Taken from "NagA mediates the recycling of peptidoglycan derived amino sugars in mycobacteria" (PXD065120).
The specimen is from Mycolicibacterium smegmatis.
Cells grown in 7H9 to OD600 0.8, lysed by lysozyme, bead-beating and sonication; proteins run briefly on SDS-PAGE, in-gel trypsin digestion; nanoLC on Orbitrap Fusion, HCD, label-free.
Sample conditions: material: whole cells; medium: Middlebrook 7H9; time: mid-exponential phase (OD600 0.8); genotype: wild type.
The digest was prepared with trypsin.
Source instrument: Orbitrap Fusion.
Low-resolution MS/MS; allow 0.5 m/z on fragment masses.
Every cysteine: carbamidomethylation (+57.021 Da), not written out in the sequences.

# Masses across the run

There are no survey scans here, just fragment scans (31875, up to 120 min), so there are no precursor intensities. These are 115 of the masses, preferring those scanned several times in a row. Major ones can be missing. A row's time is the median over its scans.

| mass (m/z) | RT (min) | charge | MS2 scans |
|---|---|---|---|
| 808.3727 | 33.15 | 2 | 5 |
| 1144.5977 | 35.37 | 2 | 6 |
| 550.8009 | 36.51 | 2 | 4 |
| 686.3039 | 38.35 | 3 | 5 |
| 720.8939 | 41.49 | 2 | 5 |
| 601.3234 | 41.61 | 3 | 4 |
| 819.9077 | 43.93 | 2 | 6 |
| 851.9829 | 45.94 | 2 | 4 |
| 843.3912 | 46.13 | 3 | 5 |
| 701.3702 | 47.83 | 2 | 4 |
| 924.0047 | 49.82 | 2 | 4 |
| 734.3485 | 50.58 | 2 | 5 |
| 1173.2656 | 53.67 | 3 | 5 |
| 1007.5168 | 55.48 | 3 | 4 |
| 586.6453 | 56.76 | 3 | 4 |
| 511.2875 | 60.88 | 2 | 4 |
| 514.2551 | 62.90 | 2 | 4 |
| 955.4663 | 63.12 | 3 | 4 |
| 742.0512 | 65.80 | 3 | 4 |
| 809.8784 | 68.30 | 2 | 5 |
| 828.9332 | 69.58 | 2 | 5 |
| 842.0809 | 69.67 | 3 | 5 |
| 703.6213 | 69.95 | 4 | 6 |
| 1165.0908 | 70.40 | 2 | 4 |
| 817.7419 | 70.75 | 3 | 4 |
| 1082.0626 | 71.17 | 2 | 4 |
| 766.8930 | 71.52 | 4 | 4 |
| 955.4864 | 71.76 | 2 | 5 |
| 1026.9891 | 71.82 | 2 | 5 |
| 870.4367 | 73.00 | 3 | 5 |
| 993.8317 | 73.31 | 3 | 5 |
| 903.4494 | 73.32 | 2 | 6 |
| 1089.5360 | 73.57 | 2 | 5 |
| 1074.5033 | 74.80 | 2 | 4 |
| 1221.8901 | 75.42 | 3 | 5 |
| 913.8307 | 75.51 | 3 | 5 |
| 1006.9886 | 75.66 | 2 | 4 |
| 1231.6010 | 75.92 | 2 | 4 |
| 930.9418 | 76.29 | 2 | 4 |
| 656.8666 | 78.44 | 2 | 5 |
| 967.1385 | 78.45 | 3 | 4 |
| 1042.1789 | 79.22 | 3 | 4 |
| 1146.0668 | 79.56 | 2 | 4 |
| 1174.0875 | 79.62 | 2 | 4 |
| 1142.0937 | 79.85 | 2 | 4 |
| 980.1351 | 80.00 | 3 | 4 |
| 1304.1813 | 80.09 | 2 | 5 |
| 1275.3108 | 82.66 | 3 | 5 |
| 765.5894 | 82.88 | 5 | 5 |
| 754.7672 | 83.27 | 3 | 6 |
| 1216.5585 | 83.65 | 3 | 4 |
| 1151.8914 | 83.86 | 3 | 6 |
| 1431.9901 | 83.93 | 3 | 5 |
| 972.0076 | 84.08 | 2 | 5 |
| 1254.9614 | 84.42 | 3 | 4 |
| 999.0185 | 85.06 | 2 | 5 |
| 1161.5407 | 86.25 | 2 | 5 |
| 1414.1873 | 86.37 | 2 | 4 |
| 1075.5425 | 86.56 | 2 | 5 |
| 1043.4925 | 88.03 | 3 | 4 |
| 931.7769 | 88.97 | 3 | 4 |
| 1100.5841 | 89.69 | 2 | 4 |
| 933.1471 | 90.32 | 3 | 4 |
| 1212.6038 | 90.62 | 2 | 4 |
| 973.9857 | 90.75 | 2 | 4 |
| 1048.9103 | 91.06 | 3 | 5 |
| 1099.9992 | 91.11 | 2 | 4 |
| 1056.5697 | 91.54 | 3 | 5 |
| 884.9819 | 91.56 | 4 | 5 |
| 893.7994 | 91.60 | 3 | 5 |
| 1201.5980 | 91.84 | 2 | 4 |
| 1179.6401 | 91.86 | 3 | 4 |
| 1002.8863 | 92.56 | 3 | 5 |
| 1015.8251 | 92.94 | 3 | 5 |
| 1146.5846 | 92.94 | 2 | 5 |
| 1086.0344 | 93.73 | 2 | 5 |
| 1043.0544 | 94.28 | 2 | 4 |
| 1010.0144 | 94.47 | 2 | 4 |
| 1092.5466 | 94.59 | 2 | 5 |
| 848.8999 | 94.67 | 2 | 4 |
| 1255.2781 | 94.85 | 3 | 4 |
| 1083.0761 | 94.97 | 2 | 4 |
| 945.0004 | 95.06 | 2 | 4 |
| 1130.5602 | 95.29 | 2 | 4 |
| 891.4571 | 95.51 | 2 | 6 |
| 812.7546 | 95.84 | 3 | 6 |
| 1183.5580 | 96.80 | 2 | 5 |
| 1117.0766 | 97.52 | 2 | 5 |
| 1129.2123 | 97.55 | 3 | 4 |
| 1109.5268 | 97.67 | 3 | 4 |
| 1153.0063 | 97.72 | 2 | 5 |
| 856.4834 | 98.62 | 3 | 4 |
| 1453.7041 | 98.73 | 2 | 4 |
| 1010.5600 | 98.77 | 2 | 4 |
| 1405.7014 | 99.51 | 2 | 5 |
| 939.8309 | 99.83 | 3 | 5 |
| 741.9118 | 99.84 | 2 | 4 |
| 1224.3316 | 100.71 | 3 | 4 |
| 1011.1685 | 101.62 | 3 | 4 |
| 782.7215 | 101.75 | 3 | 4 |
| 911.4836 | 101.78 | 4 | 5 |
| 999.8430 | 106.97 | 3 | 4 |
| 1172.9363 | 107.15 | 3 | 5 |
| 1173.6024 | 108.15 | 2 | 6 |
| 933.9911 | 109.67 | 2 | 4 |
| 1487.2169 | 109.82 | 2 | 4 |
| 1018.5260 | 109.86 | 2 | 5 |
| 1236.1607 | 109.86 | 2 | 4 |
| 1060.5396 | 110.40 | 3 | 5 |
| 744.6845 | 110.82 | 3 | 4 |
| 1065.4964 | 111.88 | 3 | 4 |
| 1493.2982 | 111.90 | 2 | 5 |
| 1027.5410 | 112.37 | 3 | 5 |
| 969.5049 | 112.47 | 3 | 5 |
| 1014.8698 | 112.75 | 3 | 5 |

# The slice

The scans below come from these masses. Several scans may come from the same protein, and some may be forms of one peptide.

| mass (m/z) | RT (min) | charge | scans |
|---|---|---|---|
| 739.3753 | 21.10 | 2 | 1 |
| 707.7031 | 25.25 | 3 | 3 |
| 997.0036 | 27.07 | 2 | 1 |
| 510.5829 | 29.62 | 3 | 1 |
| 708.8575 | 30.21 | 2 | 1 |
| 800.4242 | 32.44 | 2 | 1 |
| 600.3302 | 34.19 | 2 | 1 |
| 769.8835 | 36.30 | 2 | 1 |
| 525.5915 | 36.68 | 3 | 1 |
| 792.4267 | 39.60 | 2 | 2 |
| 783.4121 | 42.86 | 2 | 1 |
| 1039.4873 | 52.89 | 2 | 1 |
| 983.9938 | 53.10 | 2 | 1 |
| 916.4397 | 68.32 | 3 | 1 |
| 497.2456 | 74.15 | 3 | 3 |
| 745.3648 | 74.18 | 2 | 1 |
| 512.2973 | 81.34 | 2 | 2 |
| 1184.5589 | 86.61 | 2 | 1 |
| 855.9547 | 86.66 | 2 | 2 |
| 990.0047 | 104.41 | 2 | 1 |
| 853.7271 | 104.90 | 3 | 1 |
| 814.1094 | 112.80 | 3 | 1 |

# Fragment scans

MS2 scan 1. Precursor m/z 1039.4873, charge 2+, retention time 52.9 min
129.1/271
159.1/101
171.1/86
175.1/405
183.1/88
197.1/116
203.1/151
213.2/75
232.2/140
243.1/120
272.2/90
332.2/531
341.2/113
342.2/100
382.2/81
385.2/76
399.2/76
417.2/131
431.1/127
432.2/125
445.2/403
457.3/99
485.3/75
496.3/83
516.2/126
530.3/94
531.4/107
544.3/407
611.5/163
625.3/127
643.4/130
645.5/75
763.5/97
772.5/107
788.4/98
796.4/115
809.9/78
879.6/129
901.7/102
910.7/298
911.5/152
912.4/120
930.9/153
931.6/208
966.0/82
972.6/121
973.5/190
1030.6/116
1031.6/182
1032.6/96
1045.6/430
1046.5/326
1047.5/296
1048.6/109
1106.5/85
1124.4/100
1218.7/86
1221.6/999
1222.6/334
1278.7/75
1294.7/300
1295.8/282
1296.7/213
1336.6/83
Candidate: SDEIVVVDPGPDDDEHIAR
Probability correct: 99%
Source protein: Hydrolase (Beta-lactamase-like) (MSMEI_6030, I7GA94)
Ions assigned: 175.1 = y(1) | 203.1 = b(2) | 332.2 = b(3) | 341.2 = y(3)-H2O | 417.2 = a(4) | 445.2 = b(4) | 496.3 = y(4) | 544.3 = b(5) | 611.5 = y(11)++ | 625.3 = y(5) or b(6)-H2O | 643.4 = b(6) | 1030.6 = parent-H2O++ | 1106.5 = y(10)-H2O | 1124.4 = y(10) | 1221.6 = y(11) | 1222.6 = y(11) isotope | 1336.6 = y(12)

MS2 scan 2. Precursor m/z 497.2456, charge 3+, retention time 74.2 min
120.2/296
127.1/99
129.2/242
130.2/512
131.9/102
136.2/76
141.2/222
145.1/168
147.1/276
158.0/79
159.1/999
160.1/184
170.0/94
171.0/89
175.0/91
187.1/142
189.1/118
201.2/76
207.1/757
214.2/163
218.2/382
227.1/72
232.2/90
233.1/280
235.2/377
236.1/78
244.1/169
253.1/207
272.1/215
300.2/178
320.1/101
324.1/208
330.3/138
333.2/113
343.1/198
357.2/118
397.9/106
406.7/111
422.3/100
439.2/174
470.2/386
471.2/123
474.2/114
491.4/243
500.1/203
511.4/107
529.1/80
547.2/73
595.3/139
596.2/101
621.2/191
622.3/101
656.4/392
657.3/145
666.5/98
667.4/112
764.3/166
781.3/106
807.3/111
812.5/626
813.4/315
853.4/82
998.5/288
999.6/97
Candidate: GSSFLWGVWHDAK
Probability correct: 99%
Source protein: Flavin-containing monooxygenase FMO (MSMEI_1641, I7FGZ2)
Ions assigned: 120.2 = imm. F | 127.1 = b(2)-H2O | 145.1 = b(2) | 147.1 = y(1) | 159.1 = imm. W | 201.2 = y(2)-NH3 | 218.2 = y(2) | 232.2 = b(3) | 333.2 = y(3) | 406.7 = y(7)++ | 470.2 = y(4) | 471.2 = y(4) isotope | 500.1 = y(8)++ | 547.2 = y(9)-H2O++ | 656.4 = y(5) | 657.3 = y(5) isotope | 812.5 = y(7) | 813.4 = y(7) isotope | 998.5 = y(8) | 999.6 = y(8) isotope

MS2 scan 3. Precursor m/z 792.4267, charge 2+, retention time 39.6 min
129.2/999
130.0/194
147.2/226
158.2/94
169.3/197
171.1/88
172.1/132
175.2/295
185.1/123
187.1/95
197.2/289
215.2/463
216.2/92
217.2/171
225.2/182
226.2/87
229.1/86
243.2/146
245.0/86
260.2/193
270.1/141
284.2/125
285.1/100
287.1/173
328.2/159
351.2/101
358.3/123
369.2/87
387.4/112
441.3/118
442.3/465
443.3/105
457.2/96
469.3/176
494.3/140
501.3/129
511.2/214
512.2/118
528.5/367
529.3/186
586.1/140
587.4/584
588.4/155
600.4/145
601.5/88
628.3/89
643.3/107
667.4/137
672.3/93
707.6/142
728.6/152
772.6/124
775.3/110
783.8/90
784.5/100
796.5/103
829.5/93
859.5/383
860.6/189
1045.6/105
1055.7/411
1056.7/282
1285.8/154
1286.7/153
Candidate: ELGNDPVSGKPMVIK
Probability correct: 99%
Source protein: DNA topoisomerase 1 (topA, A0R5D9)
Ions assigned: 129.2 = y(1)-H2O | 147.2 = y(1) | 215.2 = a(2) | 225.2 = b(2)-H2O | 243.2 = b(2) | 260.2 = y(2) | 501.3 = a(5) | 511.2 = b(5)-H2O | 528.5 = y(10)++ | 586.1 = y(11)++ | 587.4 = y(5) | 588.4 = y(5) isotope | 772.6 = y(7) | 859.5 = y(8) | 860.6 = y(8) isotope | 1055.7 = y(10) | 1056.7 = y(10) isotope

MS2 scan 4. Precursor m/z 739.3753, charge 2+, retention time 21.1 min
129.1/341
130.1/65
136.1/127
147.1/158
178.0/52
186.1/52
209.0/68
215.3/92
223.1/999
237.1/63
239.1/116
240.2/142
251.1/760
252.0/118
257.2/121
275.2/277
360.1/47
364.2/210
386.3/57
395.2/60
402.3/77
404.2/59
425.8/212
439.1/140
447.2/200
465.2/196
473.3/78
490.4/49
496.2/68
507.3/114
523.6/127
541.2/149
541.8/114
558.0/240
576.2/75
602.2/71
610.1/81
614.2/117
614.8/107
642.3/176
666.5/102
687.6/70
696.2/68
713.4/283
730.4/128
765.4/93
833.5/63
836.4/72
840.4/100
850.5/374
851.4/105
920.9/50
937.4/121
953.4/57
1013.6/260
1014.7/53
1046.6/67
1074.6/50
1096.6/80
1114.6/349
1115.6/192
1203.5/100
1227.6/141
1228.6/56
Candidate: SYLTYHATHEKK
Probability correct: 99%
Source protein: Flavin-containing monooxygenase FMO (MSMEI_1641, I7FGZ2)
Ions assigned: 129.1 = y(1)-H2O | 136.1 = imm. Y | 147.1 = y(1) | 223.1 = a(2) | 251.1 = b(2) | 257.2 = y(2)-H2O | 275.2 = y(2) | 364.2 = b(3) | 386.3 = y(3)-H2O | 404.2 = y(3) | 425.8 = y(7)++ | 447.2 = b(4)-H2O | 465.2 = b(4) | 507.3 = y(8)++ | 541.2 = y(4) | 558.0 = y(9)++ | 614.8 = y(10)++ | 642.3 = y(5) | 666.5 = b(11)++ | 713.4 = y(6) | 730.4 = parent-H2O++ | 765.4 = b(6) | 833.5 = y(7)-NH3 | 836.4 = b(7) | 850.5 = y(7) | 851.4 = y(7) isotope | 937.4 = b(8) | 1013.6 = y(8) | 1014.7 = y(8) isotope | 1074.6 = b(9) | 1096.6 = y(9)-H2O | 1114.6 = y(9) | 1115.6 = y(9) isotope | 1203.5 = b(10) | 1227.6 = y(10) | 1228.6 = y(10) isotope

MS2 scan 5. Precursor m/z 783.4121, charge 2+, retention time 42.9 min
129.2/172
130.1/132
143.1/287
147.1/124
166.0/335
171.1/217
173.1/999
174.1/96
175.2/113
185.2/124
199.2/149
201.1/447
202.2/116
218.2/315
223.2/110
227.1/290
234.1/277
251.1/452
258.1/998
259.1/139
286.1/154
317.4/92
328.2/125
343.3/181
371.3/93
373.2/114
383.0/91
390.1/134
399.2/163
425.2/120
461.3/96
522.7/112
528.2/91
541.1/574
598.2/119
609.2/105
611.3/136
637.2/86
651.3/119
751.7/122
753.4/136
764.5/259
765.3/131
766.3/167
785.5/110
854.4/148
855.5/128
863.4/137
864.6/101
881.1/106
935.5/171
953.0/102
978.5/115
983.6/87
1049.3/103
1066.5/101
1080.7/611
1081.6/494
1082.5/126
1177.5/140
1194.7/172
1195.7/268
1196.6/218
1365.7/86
Candidate: SLGIDPETGHEIVAK
Probability correct: 99%
Source protein: DNA topoisomerase 1 (topA, A0R5D9)
Ions assigned: 129.2 = y(1)-H2O | 147.1 = y(1) | 173.1 = a(2) | 201.1 = b(2) | 218.2 = y(2) | 258.1 = b(3) | 317.4 = y(3) | 343.3 = a(4) | 371.3 = b(4) | 541.1 = y(10)++ | 753.4 = y(7) | 785.5 = a(8) | 854.4 = y(8) | 983.6 = y(9) | 1080.7 = y(10) | 1081.6 = y(10) isotope | 1195.7 = y(11) | 1196.6 = y(11) isotope | 1365.7 = y(13)

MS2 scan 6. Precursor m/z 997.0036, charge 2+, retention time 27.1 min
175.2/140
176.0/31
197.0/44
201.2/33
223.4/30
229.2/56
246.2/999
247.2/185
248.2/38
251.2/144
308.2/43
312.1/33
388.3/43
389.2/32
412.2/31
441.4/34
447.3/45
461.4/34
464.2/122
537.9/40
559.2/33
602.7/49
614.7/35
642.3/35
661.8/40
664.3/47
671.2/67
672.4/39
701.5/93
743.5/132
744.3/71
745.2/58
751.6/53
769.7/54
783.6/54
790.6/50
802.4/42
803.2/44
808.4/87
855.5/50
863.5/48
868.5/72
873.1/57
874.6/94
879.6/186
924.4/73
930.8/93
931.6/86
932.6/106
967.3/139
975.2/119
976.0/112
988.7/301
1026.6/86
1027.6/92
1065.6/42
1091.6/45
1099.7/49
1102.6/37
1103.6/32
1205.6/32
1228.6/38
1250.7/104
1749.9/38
Candidate: IHGRPGFHAETSAGTIDAR
Probability correct: 99%
Source protein: Flavin-containing monooxygenase FMO (MSMEI_1641, I7FGZ2)
Ions assigned: 175.2 = y(1) | 229.2 = y(2)-NH3 | 246.2 = y(2) | 251.2 = b(2) | 308.2 = b(3) | 447.3 = b(4)-NH3 | 464.2 = b(4) | 790.6 = y(8) | 874.6 = a(8) or b(17)++ | 1091.6 = y(11) | 1102.6 = b(10) | 1103.6 = b(10) isotope | 1228.6 = y(12)

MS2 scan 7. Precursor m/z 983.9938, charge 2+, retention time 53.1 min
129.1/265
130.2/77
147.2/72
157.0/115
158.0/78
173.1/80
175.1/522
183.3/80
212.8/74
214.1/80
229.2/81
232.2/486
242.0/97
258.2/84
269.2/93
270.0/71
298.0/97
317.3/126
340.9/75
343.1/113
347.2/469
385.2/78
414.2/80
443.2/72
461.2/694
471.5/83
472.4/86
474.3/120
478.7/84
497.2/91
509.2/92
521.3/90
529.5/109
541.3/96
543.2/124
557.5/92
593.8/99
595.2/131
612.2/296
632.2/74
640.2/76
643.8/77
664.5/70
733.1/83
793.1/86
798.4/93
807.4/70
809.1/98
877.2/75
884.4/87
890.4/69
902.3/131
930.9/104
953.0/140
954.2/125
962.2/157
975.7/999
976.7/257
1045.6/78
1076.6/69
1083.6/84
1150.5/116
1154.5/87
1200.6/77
Candidate: RPYAPFMTSTLQQEAAR
Probability correct: 60%
Runners-up: something else, 40%
Source protein: DNA topoisomerase 1 (topA, A0R5D9), if the peptide is right
Ions assigned: 129.1 = a(1) | 157.0 = y(1)-H2O | 175.1 = y(1) | 229.2 = y(2)-NH3 | 317.3 = y(3) | 557.5 = a(5) or y(5)-NH3 | 798.4 = y(7)-NH3

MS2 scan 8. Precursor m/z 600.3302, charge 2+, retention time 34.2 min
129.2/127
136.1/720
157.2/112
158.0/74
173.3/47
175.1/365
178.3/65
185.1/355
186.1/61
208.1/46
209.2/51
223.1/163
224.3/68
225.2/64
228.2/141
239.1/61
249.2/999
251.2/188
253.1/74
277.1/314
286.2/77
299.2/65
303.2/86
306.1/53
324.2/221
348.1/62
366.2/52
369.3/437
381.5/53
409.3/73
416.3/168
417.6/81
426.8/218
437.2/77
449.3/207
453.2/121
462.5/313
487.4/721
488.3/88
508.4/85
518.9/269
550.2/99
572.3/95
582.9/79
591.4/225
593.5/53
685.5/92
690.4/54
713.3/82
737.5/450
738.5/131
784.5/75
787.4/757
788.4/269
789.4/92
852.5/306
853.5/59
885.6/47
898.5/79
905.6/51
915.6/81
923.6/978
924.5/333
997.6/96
Candidate: YIADHIAIQR
Probability correct: 99%
Source protein: Flavin-containing monooxygenase FMO (MSMEI_1641, I7FGZ2)
Ions assigned: 157.2 = y(1)-H2O | 175.1 = y(1) | 249.2 = a(2) | 277.1 = b(2) | 286.2 = y(2)-NH3 | 303.2 = y(2) | 348.1 = b(3) | 369.3 = y(6)++ | 416.3 = y(3) | 426.8 = y(7)++ | 449.3 = b(8)++ | 462.5 = y(8)++ | 487.4 = y(4) | 488.3 = y(4) isotope | 518.9 = y(9)++ | 572.3 = a(5) | 591.4 = parent-H2O++ | 713.3 = b(6) | 737.5 = y(6) | 738.5 = y(6) isotope | 784.5 = b(7) | 852.5 = y(7) | 853.5 = y(7) isotope | 905.6 = y(8)-H2O | 923.6 = y(8) | 924.5 = y(8) isotope | 997.6 = a(9)

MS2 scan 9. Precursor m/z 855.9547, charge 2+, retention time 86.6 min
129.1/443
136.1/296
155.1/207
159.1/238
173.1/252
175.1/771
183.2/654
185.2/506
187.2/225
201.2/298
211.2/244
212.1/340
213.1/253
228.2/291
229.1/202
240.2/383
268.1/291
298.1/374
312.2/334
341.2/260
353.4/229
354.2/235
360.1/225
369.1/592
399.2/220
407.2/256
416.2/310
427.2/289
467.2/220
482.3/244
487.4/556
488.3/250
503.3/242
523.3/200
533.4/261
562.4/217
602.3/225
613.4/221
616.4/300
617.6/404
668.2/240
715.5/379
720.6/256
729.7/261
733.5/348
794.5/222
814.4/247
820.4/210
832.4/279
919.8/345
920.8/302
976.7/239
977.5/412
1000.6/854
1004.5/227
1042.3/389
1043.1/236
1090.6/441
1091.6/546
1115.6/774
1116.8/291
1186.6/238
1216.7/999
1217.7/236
Candidate: GLGGPLTDGEVIDAAGLR
Probability correct: 99%
Source protein: Hydrolase (Beta-lactamase-like) (MSMEI_6030, I7GA94)
Ions assigned: 175.1 = y(1) | 228.2 = b(3) | 354.2 = a(5) | 416.2 = y(4) | 487.4 = y(5) | 602.3 = y(6) | 715.5 = y(7) | 814.4 = y(8) | 1000.6 = y(10) | 1091.6 = b(12)-H2O | 1115.6 = y(11) | 1116.8 = y(11) isotope | 1216.7 = y(12) | 1217.7 = y(12) isotope

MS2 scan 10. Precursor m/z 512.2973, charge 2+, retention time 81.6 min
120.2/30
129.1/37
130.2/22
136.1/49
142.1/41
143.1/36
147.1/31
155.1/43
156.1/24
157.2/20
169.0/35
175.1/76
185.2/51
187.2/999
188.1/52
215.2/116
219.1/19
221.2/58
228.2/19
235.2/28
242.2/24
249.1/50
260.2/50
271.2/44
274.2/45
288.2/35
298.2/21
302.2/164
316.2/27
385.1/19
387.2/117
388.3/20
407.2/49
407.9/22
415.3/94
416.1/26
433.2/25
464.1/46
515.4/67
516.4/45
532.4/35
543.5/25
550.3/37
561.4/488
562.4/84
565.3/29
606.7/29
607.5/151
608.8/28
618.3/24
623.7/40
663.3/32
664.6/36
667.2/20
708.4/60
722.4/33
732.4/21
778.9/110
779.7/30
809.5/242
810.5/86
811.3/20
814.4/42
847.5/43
Candidate: TITFPGFLK
Probability correct: 99%
Source protein: DNA topoisomerase 1 (topA, A0R5D9)
Ions assigned: 129.1 = y(1)-H2O | 147.1 = y(1) | 187.2 = a(2) | 215.2 = b(2) | 242.2 = y(2)-H2O | 260.2 = y(2) | 288.2 = a(3) | 298.2 = b(3)-H2O | 316.2 = b(3) | 407.2 = y(3) | 561.4 = y(5) | 562.4 = y(5) isotope | 708.4 = y(6) | 809.5 = y(7) | 810.5 = y(7) isotope

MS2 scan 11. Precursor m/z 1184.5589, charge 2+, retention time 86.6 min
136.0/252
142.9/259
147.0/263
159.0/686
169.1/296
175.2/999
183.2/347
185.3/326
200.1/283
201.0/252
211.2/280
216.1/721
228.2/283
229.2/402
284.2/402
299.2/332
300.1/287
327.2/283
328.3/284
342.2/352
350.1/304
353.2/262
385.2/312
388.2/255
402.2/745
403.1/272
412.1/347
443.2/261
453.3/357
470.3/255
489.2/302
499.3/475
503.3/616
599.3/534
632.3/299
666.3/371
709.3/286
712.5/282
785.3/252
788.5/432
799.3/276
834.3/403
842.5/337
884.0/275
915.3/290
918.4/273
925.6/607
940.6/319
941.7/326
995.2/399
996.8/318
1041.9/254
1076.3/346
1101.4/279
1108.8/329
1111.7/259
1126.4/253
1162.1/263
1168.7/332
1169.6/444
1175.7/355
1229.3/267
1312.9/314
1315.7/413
Candidate: TNWLNNFYFGGEHGVEGSIAR
Probability correct: 99%
Source protein: DNA topoisomerase 1 (topA, A0R5D9)
Ions assigned: 136.0 = imm. Y | 159.0 = imm. W | 175.2 = y(1) | 216.1 = b(2) | 228.2 = y(2)-H2O | 385.2 = b(3)-NH3 | 402.2 = b(3) | 403.1 = b(3) isotope | 503.3 = y(5) | 632.3 = y(6) | 788.5 = y(8) | 918.4 = y(17)-H2O++ | 925.6 = y(9) | 1111.7 = y(11) | 1168.7 = y(12) | 1175.7 = parent-H2O++ | 1315.7 = y(13)

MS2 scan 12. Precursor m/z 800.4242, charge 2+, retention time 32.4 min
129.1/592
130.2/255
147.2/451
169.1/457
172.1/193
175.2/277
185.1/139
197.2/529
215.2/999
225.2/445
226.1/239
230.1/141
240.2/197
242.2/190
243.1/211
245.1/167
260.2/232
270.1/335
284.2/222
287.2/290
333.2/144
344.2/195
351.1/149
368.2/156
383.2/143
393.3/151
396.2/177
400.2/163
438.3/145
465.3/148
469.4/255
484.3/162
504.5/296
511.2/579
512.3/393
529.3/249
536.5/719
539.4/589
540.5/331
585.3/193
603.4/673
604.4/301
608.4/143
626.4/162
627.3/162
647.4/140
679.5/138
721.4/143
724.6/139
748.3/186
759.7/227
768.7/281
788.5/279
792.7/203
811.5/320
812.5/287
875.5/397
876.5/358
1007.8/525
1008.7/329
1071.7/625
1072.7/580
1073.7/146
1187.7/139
Relative to scan 3, this peptide measures about 16.00 Da heavier. Shared peaks include scan 3's b(2), y(1) and y(2). Moved by the same mass, divided by the ion's charge: that scan's y(5) to 603.4, y(7) to 788.5, y(8) to 875.5, y(10) to 1071.7, y(10)++ to 536.5.
Candidate: ELGNDPVSGKPM[Oxidation]VIK
Probability correct: 99%
Source protein: DNA topoisomerase 1 (topA, A0R5D9)
Ions assigned: 129.1 = y(1)-H2O | 147.2 = y(1) | 215.2 = a(2) | 225.2 = b(2)-H2O | 242.2 = y(2)-H2O | 243.1 = b(2) | 260.2 = y(2) | 396.2 = b(4)-H2O | 438.3 = y(8)++ | 529.3 = b(5) | 536.5 = y(10)++ | 603.4 = y(5) | 604.4 = y(5) isotope | 608.4 = b(6)-H2O | 626.4 = b(6) | 679.5 = y(13)++ | 788.5 = y(7) | 875.5 = y(8) | 1071.7 = y(10)

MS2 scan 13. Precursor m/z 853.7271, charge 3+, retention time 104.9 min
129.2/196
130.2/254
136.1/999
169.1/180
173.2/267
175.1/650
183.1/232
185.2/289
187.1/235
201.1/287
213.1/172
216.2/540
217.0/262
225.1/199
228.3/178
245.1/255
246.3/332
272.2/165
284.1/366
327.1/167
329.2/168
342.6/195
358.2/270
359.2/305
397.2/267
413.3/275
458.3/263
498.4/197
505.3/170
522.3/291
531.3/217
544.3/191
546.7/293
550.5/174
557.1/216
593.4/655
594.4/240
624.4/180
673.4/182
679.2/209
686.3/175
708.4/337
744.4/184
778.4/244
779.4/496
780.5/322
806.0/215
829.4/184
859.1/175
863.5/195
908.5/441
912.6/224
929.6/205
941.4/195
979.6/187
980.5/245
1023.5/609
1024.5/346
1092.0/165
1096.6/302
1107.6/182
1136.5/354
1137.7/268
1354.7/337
Candidate: TNIENGDANYLSMLDEADAYIAR
Probability correct: 99%
Source protein: Flavin-containing monooxygenase FMO (MSMEI_1641, I7FGZ2)
Ions assigned: 136.1 = imm. Y | 175.1 = y(1) | 216.2 = b(2) | 246.3 = y(2) | 329.2 = b(3) | 359.2 = y(3) | 458.3 = b(4) | 505.3 = y(4)-NH3 | 522.3 = y(4) | 544.3 = a(5) | 593.4 = y(5) | 594.4 = y(5) isotope | 708.4 = y(6) | 744.4 = b(7) | 779.4 = y(7) | 780.5 = y(7) isotope | 908.5 = y(8) | 1023.5 = y(9) | 1024.5 = y(9) isotope | 1092.0 = b(20)-H2O++ | 1136.5 = y(10) | 1354.7 = y(12)

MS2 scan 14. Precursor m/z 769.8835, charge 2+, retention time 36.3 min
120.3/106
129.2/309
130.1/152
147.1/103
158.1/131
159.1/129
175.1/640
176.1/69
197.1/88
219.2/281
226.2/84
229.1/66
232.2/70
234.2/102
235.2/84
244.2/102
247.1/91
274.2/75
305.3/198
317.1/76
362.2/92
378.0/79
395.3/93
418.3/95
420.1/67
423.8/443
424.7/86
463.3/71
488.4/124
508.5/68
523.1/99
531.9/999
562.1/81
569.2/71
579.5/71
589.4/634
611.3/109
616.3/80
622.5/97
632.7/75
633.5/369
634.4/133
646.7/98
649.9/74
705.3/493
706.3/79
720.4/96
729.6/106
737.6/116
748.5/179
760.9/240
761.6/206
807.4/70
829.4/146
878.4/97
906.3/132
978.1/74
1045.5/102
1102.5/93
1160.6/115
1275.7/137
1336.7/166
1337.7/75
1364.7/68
Candidate: VFDDSEGRPVYVR
Probability correct: 99%
Source protein: DNA topoisomerase 1 (topA, A0R5D9)
Ions assigned: 120.3 = imm. F | 158.1 = y(1)-NH3 | 175.1 = y(1) | 219.2 = a(2) | 229.1 = b(2)-H2O | 247.1 = b(2) | 274.2 = y(2) | 362.2 = b(3) | 395.3 = y(6)++ | 420.1 = y(3)-NH3 | 423.8 = y(7)++ | 488.4 = y(8)++ | 531.9 = y(9)++ | 589.4 = y(10)++ | 616.3 = y(5)-NH3 | 633.5 = y(5) | 634.4 = y(5) isotope | 646.7 = y(11)++ | 720.4 = y(12)++ | 760.9 = parent-H2O++ | 829.4 = y(7)-NH3 | 878.4 = a(8) | 906.3 = b(8) | 1045.5 = y(9)-NH3 | 1102.5 = b(10) | 1160.6 = y(10)-NH3 | 1275.7 = y(11)-NH3 | 1364.7 = b(12)

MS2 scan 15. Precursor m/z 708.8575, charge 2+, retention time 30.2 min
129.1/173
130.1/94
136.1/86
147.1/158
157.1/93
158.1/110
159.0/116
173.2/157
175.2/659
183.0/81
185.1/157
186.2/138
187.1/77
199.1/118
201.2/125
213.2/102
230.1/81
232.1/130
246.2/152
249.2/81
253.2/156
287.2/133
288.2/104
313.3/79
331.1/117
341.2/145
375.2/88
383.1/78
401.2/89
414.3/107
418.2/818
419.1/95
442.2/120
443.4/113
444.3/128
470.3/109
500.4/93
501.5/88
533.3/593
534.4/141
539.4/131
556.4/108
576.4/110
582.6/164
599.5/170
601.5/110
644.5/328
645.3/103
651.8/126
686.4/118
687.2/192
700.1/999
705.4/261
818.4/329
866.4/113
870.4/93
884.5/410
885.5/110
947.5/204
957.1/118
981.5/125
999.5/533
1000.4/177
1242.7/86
Candidate: EALRELGDDATAR
Probability correct: 99%
Source protein: Hydrolase (Beta-lactamase-like) (MSMEI_6030, I7GA94)
Ions assigned: 157.1 = y(1)-H2O | 158.1 = y(1)-NH3 | 173.2 = a(2) | 175.2 = y(1) | 201.2 = b(2) | 246.2 = y(2) | 418.2 = y(4) | 419.1 = y(4) isotope | 470.3 = b(4) | 533.3 = y(5) | 534.4 = y(5) isotope | 599.5 = b(5) | 644.5 = y(12)++ | 700.1 = parent-H2O++ | 705.4 = y(7) | 818.4 = y(8) | 866.4 = b(8)-H2O | 884.5 = b(8) | 885.5 = b(8) isotope | 947.5 = y(9) | 981.5 = b(9)-H2O | 999.5 = b(9) | 1000.4 = b(9) isotope | 1242.7 = b(12)

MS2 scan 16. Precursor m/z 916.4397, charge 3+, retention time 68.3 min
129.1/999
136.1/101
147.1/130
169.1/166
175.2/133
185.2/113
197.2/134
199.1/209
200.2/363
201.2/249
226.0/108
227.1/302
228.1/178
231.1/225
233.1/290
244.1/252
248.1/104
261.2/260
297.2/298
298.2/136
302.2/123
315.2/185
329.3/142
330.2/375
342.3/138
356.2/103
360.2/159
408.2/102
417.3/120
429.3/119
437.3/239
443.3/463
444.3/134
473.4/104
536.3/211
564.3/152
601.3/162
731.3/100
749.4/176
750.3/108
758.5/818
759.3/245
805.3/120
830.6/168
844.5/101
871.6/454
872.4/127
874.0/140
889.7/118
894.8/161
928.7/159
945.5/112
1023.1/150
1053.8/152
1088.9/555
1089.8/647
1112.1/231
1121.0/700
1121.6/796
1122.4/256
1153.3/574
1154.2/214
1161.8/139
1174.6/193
Candidate: FGPYVTEVLPEPEDGGDDGTAGTPAKK
Probability correct: 90%
Source protein: DNA topoisomerase 1 (topA, A0R5D9)
Ions assigned: 129.1 = y(1)-H2O | 136.1 = imm. Y | 147.1 = y(1) | 302.2 = b(3) | 443.3 = y(4) | 444.3 = y(4) isotope | 473.4 = y(10)++ | 536.3 = a(5) | 564.3 = b(5) | 601.3 = y(6) | 758.5 = y(16)++ | 830.6 = y(9) | 844.5 = b(16)++ | 871.6 = y(18)++ | 945.5 = y(10) | 1153.3 = b(23)++ | 1174.6 = y(13)

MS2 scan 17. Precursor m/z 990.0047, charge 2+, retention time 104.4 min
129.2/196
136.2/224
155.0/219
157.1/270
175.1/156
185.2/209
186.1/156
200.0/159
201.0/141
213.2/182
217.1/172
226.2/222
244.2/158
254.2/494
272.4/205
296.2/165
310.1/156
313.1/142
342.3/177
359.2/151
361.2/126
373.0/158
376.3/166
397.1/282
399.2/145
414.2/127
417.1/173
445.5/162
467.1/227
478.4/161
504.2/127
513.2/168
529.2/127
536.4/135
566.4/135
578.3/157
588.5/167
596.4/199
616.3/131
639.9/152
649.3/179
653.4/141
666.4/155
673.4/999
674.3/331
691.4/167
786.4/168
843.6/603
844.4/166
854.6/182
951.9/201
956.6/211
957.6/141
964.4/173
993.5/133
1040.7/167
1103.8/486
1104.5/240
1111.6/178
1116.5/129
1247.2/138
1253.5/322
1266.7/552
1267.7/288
Candidate: GVSSEPGVYFLGLPWQSR
Probability correct: 99%
Source protein: Flavin-containing monooxygenase FMO (MSMEI_1641, I7FGZ2)
Ions assigned: 129.2 = a(2) | 136.2 = imm. Y | 157.1 = b(2) | 175.1 = y(1) | 226.2 = b(3)-H2O | 244.2 = b(3) | 529.2 = a(6) | 596.4 = b(7)-H2O | 673.4 = y(5) | 674.3 = y(5) isotope | 786.4 = y(6) | 843.6 = y(7) | 844.4 = y(7) isotope | 956.6 = y(8) | 957.6 = y(8) isotope | 1103.8 = y(9) | 1266.7 = y(10) | 1267.7 = y(10) isotope

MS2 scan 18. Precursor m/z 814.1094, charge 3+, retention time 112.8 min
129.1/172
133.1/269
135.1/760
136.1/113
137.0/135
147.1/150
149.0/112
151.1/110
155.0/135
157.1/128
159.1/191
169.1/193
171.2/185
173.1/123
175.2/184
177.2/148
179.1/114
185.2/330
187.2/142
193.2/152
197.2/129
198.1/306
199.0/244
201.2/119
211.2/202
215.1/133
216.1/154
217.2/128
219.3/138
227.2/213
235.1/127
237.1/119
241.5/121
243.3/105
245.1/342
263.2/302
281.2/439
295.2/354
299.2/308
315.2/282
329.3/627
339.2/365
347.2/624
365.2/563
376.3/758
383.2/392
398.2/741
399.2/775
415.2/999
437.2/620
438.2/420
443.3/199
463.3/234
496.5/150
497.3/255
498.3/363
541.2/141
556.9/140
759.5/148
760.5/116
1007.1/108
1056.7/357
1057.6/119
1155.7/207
Candidate: GSALVPSWVAFAVVGLLEQHFGR
Probability correct: 90%
Source protein: DNA topoisomerase 1 (topA, A0R5D9)
Ions assigned: 157.1 = y(1)-H2O | 159.1 = imm. W | 175.2 = y(1) | 198.1 = b(3)-H2O | 216.1 = b(3) | 329.3 = b(4) | 497.3 = a(6) | 498.3 = y(4)-H2O | 1007.1 = y(18)++ | 1056.7 = y(9) or y(19)++ | 1155.7 = y(10)

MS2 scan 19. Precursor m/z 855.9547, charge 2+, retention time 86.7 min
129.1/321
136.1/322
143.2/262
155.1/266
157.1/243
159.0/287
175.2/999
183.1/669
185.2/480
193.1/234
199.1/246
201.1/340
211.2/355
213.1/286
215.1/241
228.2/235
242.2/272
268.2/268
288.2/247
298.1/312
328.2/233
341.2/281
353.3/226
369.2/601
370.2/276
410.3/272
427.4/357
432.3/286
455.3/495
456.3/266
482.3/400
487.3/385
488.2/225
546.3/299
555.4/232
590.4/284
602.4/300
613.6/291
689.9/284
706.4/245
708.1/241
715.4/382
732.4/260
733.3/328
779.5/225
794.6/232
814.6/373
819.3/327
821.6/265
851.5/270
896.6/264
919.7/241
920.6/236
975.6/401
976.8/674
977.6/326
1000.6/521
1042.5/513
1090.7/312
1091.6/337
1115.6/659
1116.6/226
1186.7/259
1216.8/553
Same precursor as scan 9 and at about the same time. Shared peaks include that scan's y(1), y(5), y(6), y(7), y(8), y(10), y(11) and y(12).
Candidate: GLGGPLTDGEVIDAAGLR
Probability correct: 99%
Source protein: Hydrolase (Beta-lactamase-like) (MSMEI_6030, I7GA94)
Ions assigned: 143.2 = a(2) | 157.1 = y(1)-H2O | 175.2 = y(1) | 228.2 = b(3) | 268.2 = b(4)-NH3 | 288.2 = y(2) | 328.2 = y(3)-NH3 | 487.3 = y(5) | 602.4 = y(6) | 715.4 = y(7) | 814.6 = y(8) | 1000.6 = y(10) | 1091.6 = b(12)-H2O | 1115.6 = y(11) | 1116.6 = y(11) isotope | 1216.8 = y(12)

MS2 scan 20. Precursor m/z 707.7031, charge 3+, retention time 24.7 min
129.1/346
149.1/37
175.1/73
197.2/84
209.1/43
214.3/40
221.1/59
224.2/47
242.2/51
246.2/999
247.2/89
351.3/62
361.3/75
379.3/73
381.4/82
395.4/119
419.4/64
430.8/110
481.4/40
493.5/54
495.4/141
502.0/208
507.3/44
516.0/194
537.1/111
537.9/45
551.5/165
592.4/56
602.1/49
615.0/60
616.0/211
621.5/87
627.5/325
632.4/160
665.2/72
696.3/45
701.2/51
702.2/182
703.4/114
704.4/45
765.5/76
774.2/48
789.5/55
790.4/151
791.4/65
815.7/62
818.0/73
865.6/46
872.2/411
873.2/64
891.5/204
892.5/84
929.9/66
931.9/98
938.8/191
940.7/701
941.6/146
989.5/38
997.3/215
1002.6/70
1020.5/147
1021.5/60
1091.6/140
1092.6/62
Relative to scan 6, the neutral mass is about 128.09 Da heavier. Recurring here: scan 6's y(1), y(2), y(8) and y(11). Shifted by that mass: scan 6's b(2) to 379.3 (b(3) here), b(4) to 592.4 (b(5) here).
Candidate: KIHGRPGFHAETSAGTIDAR
Probability correct: 99%
Source protein: Flavin-containing monooxygenase FMO (MSMEI_1641, I7FGZ2)
Ions assigned: 175.1 = y(1) | 214.3 = a(2) | 224.2 = b(2)-H2O | 242.2 = b(2) | 246.2 = y(2) | 351.3 = a(3) | 379.3 = b(3) | 502.0 = y(10)-H2O++ | 516.0 = b(9)++ | 551.5 = b(10)++ | 592.4 = b(5) | 615.0 = y(12)++ | 616.0 = b(11)++ | 627.5 = y(18)+++ | 632.4 = y(6) | 703.4 = y(7) | 704.4 = y(7) isotope | 790.4 = y(8) | 791.4 = y(8) isotope | 872.2 = y(17)++ | 891.5 = y(9) | 892.5 = y(9) isotope | 938.8 = b(18)++ | 940.7 = y(18)++ | 997.3 = y(19)++ | 1020.5 = y(10) | 1021.5 = y(10) isotope | 1091.6 = y(11) | 1092.6 = y(11) isotope

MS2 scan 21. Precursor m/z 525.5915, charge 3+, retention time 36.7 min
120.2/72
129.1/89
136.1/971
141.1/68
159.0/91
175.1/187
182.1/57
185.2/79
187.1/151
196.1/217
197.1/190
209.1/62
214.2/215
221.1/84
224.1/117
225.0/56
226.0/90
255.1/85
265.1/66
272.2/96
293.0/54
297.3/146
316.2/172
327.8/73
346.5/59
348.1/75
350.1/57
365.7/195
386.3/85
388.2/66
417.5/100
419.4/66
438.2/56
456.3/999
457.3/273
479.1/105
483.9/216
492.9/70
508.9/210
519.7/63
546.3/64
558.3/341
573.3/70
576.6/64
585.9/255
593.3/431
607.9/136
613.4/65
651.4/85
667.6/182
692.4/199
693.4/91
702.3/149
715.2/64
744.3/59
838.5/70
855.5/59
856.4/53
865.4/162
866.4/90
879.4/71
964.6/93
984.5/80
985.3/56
Candidate: QLYGEEYVHPSPR
Probability correct: 99%
Source protein: DNA topoisomerase 1 (topA, A0R5D9)
Ions assigned: 136.1 = imm. Y | 175.1 = y(1) | 214.2 = a(2) | 224.1 = b(2)-H2O | 255.1 = y(2)-NH3 | 272.2 = y(2) | 297.3 = y(5)++ | 388.2 = b(3)-NH3 | 419.4 = y(7)-H2O++ | 438.2 = y(4)-H2O | 456.3 = y(4) | 457.3 = y(4) isotope | 483.9 = y(8)-H2O++ | 492.9 = y(8)++ | 573.3 = b(5)-H2O | 585.9 = y(10)++ | 593.3 = y(5) | 667.6 = y(11)++ | 692.4 = y(6) | 693.4 = y(6) isotope | 702.3 = b(6)-H2O | 855.5 = y(7) | 865.4 = b(7)-H2O | 866.4 = b(7)-H2O isotope | 984.5 = y(8) | 985.3 = y(8) isotope

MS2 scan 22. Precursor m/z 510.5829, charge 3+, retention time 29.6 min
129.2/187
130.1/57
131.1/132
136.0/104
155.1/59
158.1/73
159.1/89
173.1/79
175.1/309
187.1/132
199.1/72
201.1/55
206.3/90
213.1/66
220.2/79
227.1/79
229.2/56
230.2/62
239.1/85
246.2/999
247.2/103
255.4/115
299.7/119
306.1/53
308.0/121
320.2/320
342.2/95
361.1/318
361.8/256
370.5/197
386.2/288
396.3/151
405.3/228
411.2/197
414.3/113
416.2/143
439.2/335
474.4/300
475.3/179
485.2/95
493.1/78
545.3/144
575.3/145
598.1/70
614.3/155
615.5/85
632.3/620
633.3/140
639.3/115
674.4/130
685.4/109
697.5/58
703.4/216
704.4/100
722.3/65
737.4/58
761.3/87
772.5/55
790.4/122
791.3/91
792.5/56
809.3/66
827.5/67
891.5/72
Relative to scan 6, the neutral mass is about 463.27 Da lighter. Recurring here: scan 6's y(1), y(2) and y(8). Moved by the same mass: scan 6's b(10) to 639.3 (b(6) here).
Candidate: PGFHAETSAGTIDAR
Probability correct: 99%
Source protein: Flavin-containing monooxygenase FMO (MSMEI_1641, I7FGZ2)
Ions assigned: 155.1 = b(2) | 158.1 = y(1)-NH3 | 175.1 = y(1) | 220.2 = b(4)++ | 246.2 = y(2) | 320.2 = b(6)++ | 361.1 = y(3) | 361.8 = b(7)-H2O++ | 405.3 = b(8)-H2O++ | 414.3 = b(8)++ | 439.2 = b(4) | 474.4 = y(4) | 575.3 = y(5) | 614.3 = y(6)-H2O | 632.3 = y(6) | 633.3 = y(6) isotope | 639.3 = b(6) | 685.4 = y(7)-H2O | 703.4 = y(7) | 704.4 = y(7) isotope | 722.3 = b(7)-H2O | 772.5 = y(8)-H2O | 790.4 = y(8) | 809.3 = b(8)-H2O | 827.5 = b(8) | 891.5 = y(9)

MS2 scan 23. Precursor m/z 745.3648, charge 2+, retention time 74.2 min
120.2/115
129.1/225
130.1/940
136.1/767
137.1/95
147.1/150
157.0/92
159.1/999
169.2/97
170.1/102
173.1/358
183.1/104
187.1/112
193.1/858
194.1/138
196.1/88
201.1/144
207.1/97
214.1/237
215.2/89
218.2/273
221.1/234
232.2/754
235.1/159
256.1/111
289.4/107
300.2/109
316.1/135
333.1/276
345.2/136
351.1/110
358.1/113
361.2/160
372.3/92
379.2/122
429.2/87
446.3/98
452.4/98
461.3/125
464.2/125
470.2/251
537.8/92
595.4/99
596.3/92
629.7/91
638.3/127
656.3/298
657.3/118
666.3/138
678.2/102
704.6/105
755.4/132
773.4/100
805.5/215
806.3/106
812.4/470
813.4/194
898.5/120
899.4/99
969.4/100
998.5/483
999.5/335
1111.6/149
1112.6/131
Same neutral mass as scan 2, in a different charge state and at about the same time. Shared peaks include scan 2's b(3), y(1), y(2), y(3), y(4), y(5), y(7) and y(8).
Candidate: GSSFLWGVWHDAK
Probability correct: 99%
Source protein: Flavin-containing monooxygenase FMO (MSMEI_1641, I7FGZ2)
Ions assigned: 120.2 = imm. F | 129.1 = y(1)-H2O | 130.1 = y(1)-NH3 | 147.1 = y(1) | 159.1 = imm. W | 201.1 = y(2)-NH3 | 214.1 = b(3)-H2O | 218.2 = y(2) | 232.2 = b(3) | 316.1 = y(3)-NH3 | 333.1 = y(3) | 351.1 = a(4) | 361.2 = b(4)-H2O | 379.2 = b(4) | 464.2 = a(5) | 470.2 = y(4) | 638.3 = y(5)-H2O | 656.3 = y(5) | 657.3 = y(5) isotope | 678.2 = b(6) | 755.4 = y(6) | 812.4 = y(7) | 813.4 = y(7) isotope | 998.5 = y(8) | 999.5 = y(8) isotope | 1111.6 = y(9) | 1112.6 = y(9) isotope

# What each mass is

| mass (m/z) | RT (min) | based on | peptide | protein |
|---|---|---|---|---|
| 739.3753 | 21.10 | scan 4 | SYLTYHATHEKK | Flavin-containing monooxygenase FMO (I7FGZ2) |
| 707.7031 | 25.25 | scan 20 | KIHGRPGFHAETSAGTIDAR | Flavin-containing monooxygenase FMO (I7FGZ2) |
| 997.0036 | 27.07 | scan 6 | IHGRPGFHAETSAGTIDAR | Flavin-containing monooxygenase FMO (I7FGZ2) |
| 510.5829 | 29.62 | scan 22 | PGFHAETSAGTIDAR | Flavin-containing monooxygenase FMO (I7FGZ2) |
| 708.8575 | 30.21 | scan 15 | EALRELGDDATAR | Hydrolase (Beta-lactamase-like) (I7GA94) |
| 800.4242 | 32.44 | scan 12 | ELGNDPVSGKPM[Oxidation]VIK | topA |
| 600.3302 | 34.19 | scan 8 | YIADHIAIQR | Flavin-containing monooxygenase FMO (I7FGZ2) |
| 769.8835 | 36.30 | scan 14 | VFDDSEGRPVYVR | topA |
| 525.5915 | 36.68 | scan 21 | QLYGEEYVHPSPR | topA |
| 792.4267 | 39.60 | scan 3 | ELGNDPVSGKPMVIK | topA |
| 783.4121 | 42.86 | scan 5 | SLGIDPETGHEIVAK | topA |
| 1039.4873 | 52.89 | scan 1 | SDEIVVVDPGPDDDEHIAR | Hydrolase (Beta-lactamase-like) (I7GA94) |
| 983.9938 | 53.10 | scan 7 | RPYAPFMTSTLQQEAAR (uncertain) | topA, if the peptide is right |
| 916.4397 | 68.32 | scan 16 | FGPYVTEVLPEPEDGGDDGTAGTPAKK | topA |
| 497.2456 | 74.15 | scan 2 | GSSFLWGVWHDAK | Flavin-containing monooxygenase FMO (I7FGZ2) |
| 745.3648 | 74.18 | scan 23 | GSSFLWGVWHDAK | Flavin-containing monooxygenase FMO (I7FGZ2) |
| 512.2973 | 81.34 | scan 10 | TITFPGFLK | topA |
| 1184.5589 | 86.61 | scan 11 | TNWLNNFYFGGEHGVEGSIAR | topA |
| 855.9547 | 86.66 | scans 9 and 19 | GLGGPLTDGEVIDAAGLR | Hydrolase (Beta-lactamase-like) (I7GA94) |
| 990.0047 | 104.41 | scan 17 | GVSSEPGVYFLGLPWQSR | Flavin-containing monooxygenase FMO (I7FGZ2) |
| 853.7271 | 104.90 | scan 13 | TNIENGDANYLSMLDEADAYIAR | Flavin-containing monooxygenase FMO (I7FGZ2) |
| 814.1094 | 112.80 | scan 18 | GSALVPSWVAFAVVGLLEQHFGR | topA |

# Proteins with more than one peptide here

- Scans 1, 9, 15 and 19: 3 peptides of Hydrolase (Beta-lactamase-like) (MSMEI_6030, I7GA94). These scans cover residues 45-63, 107-124 and 221-233 of its 264 residues.
- Scans 2, 4, 6, 8, 13, 17, 20, 22 and 23: 8 peptides of Flavin-containing monooxygenase FMO (MSMEI_1641, I7FGZ2). These scans cover residues 106-125, 277-299, 366-383 and 385-419 of its 421 residues.
- Scans 3, 5, 10, 11, 12, 14, 16, 18 and 21: 8 peptides of DNA topoisomerase 1 (topA, A0R5D9). These scans cover residues 361-373, 456-464, 549-571, 596-616, 641-653, 707-721, 725-751 and 855-869 of its 936 residues. Scan 7 may belong here too.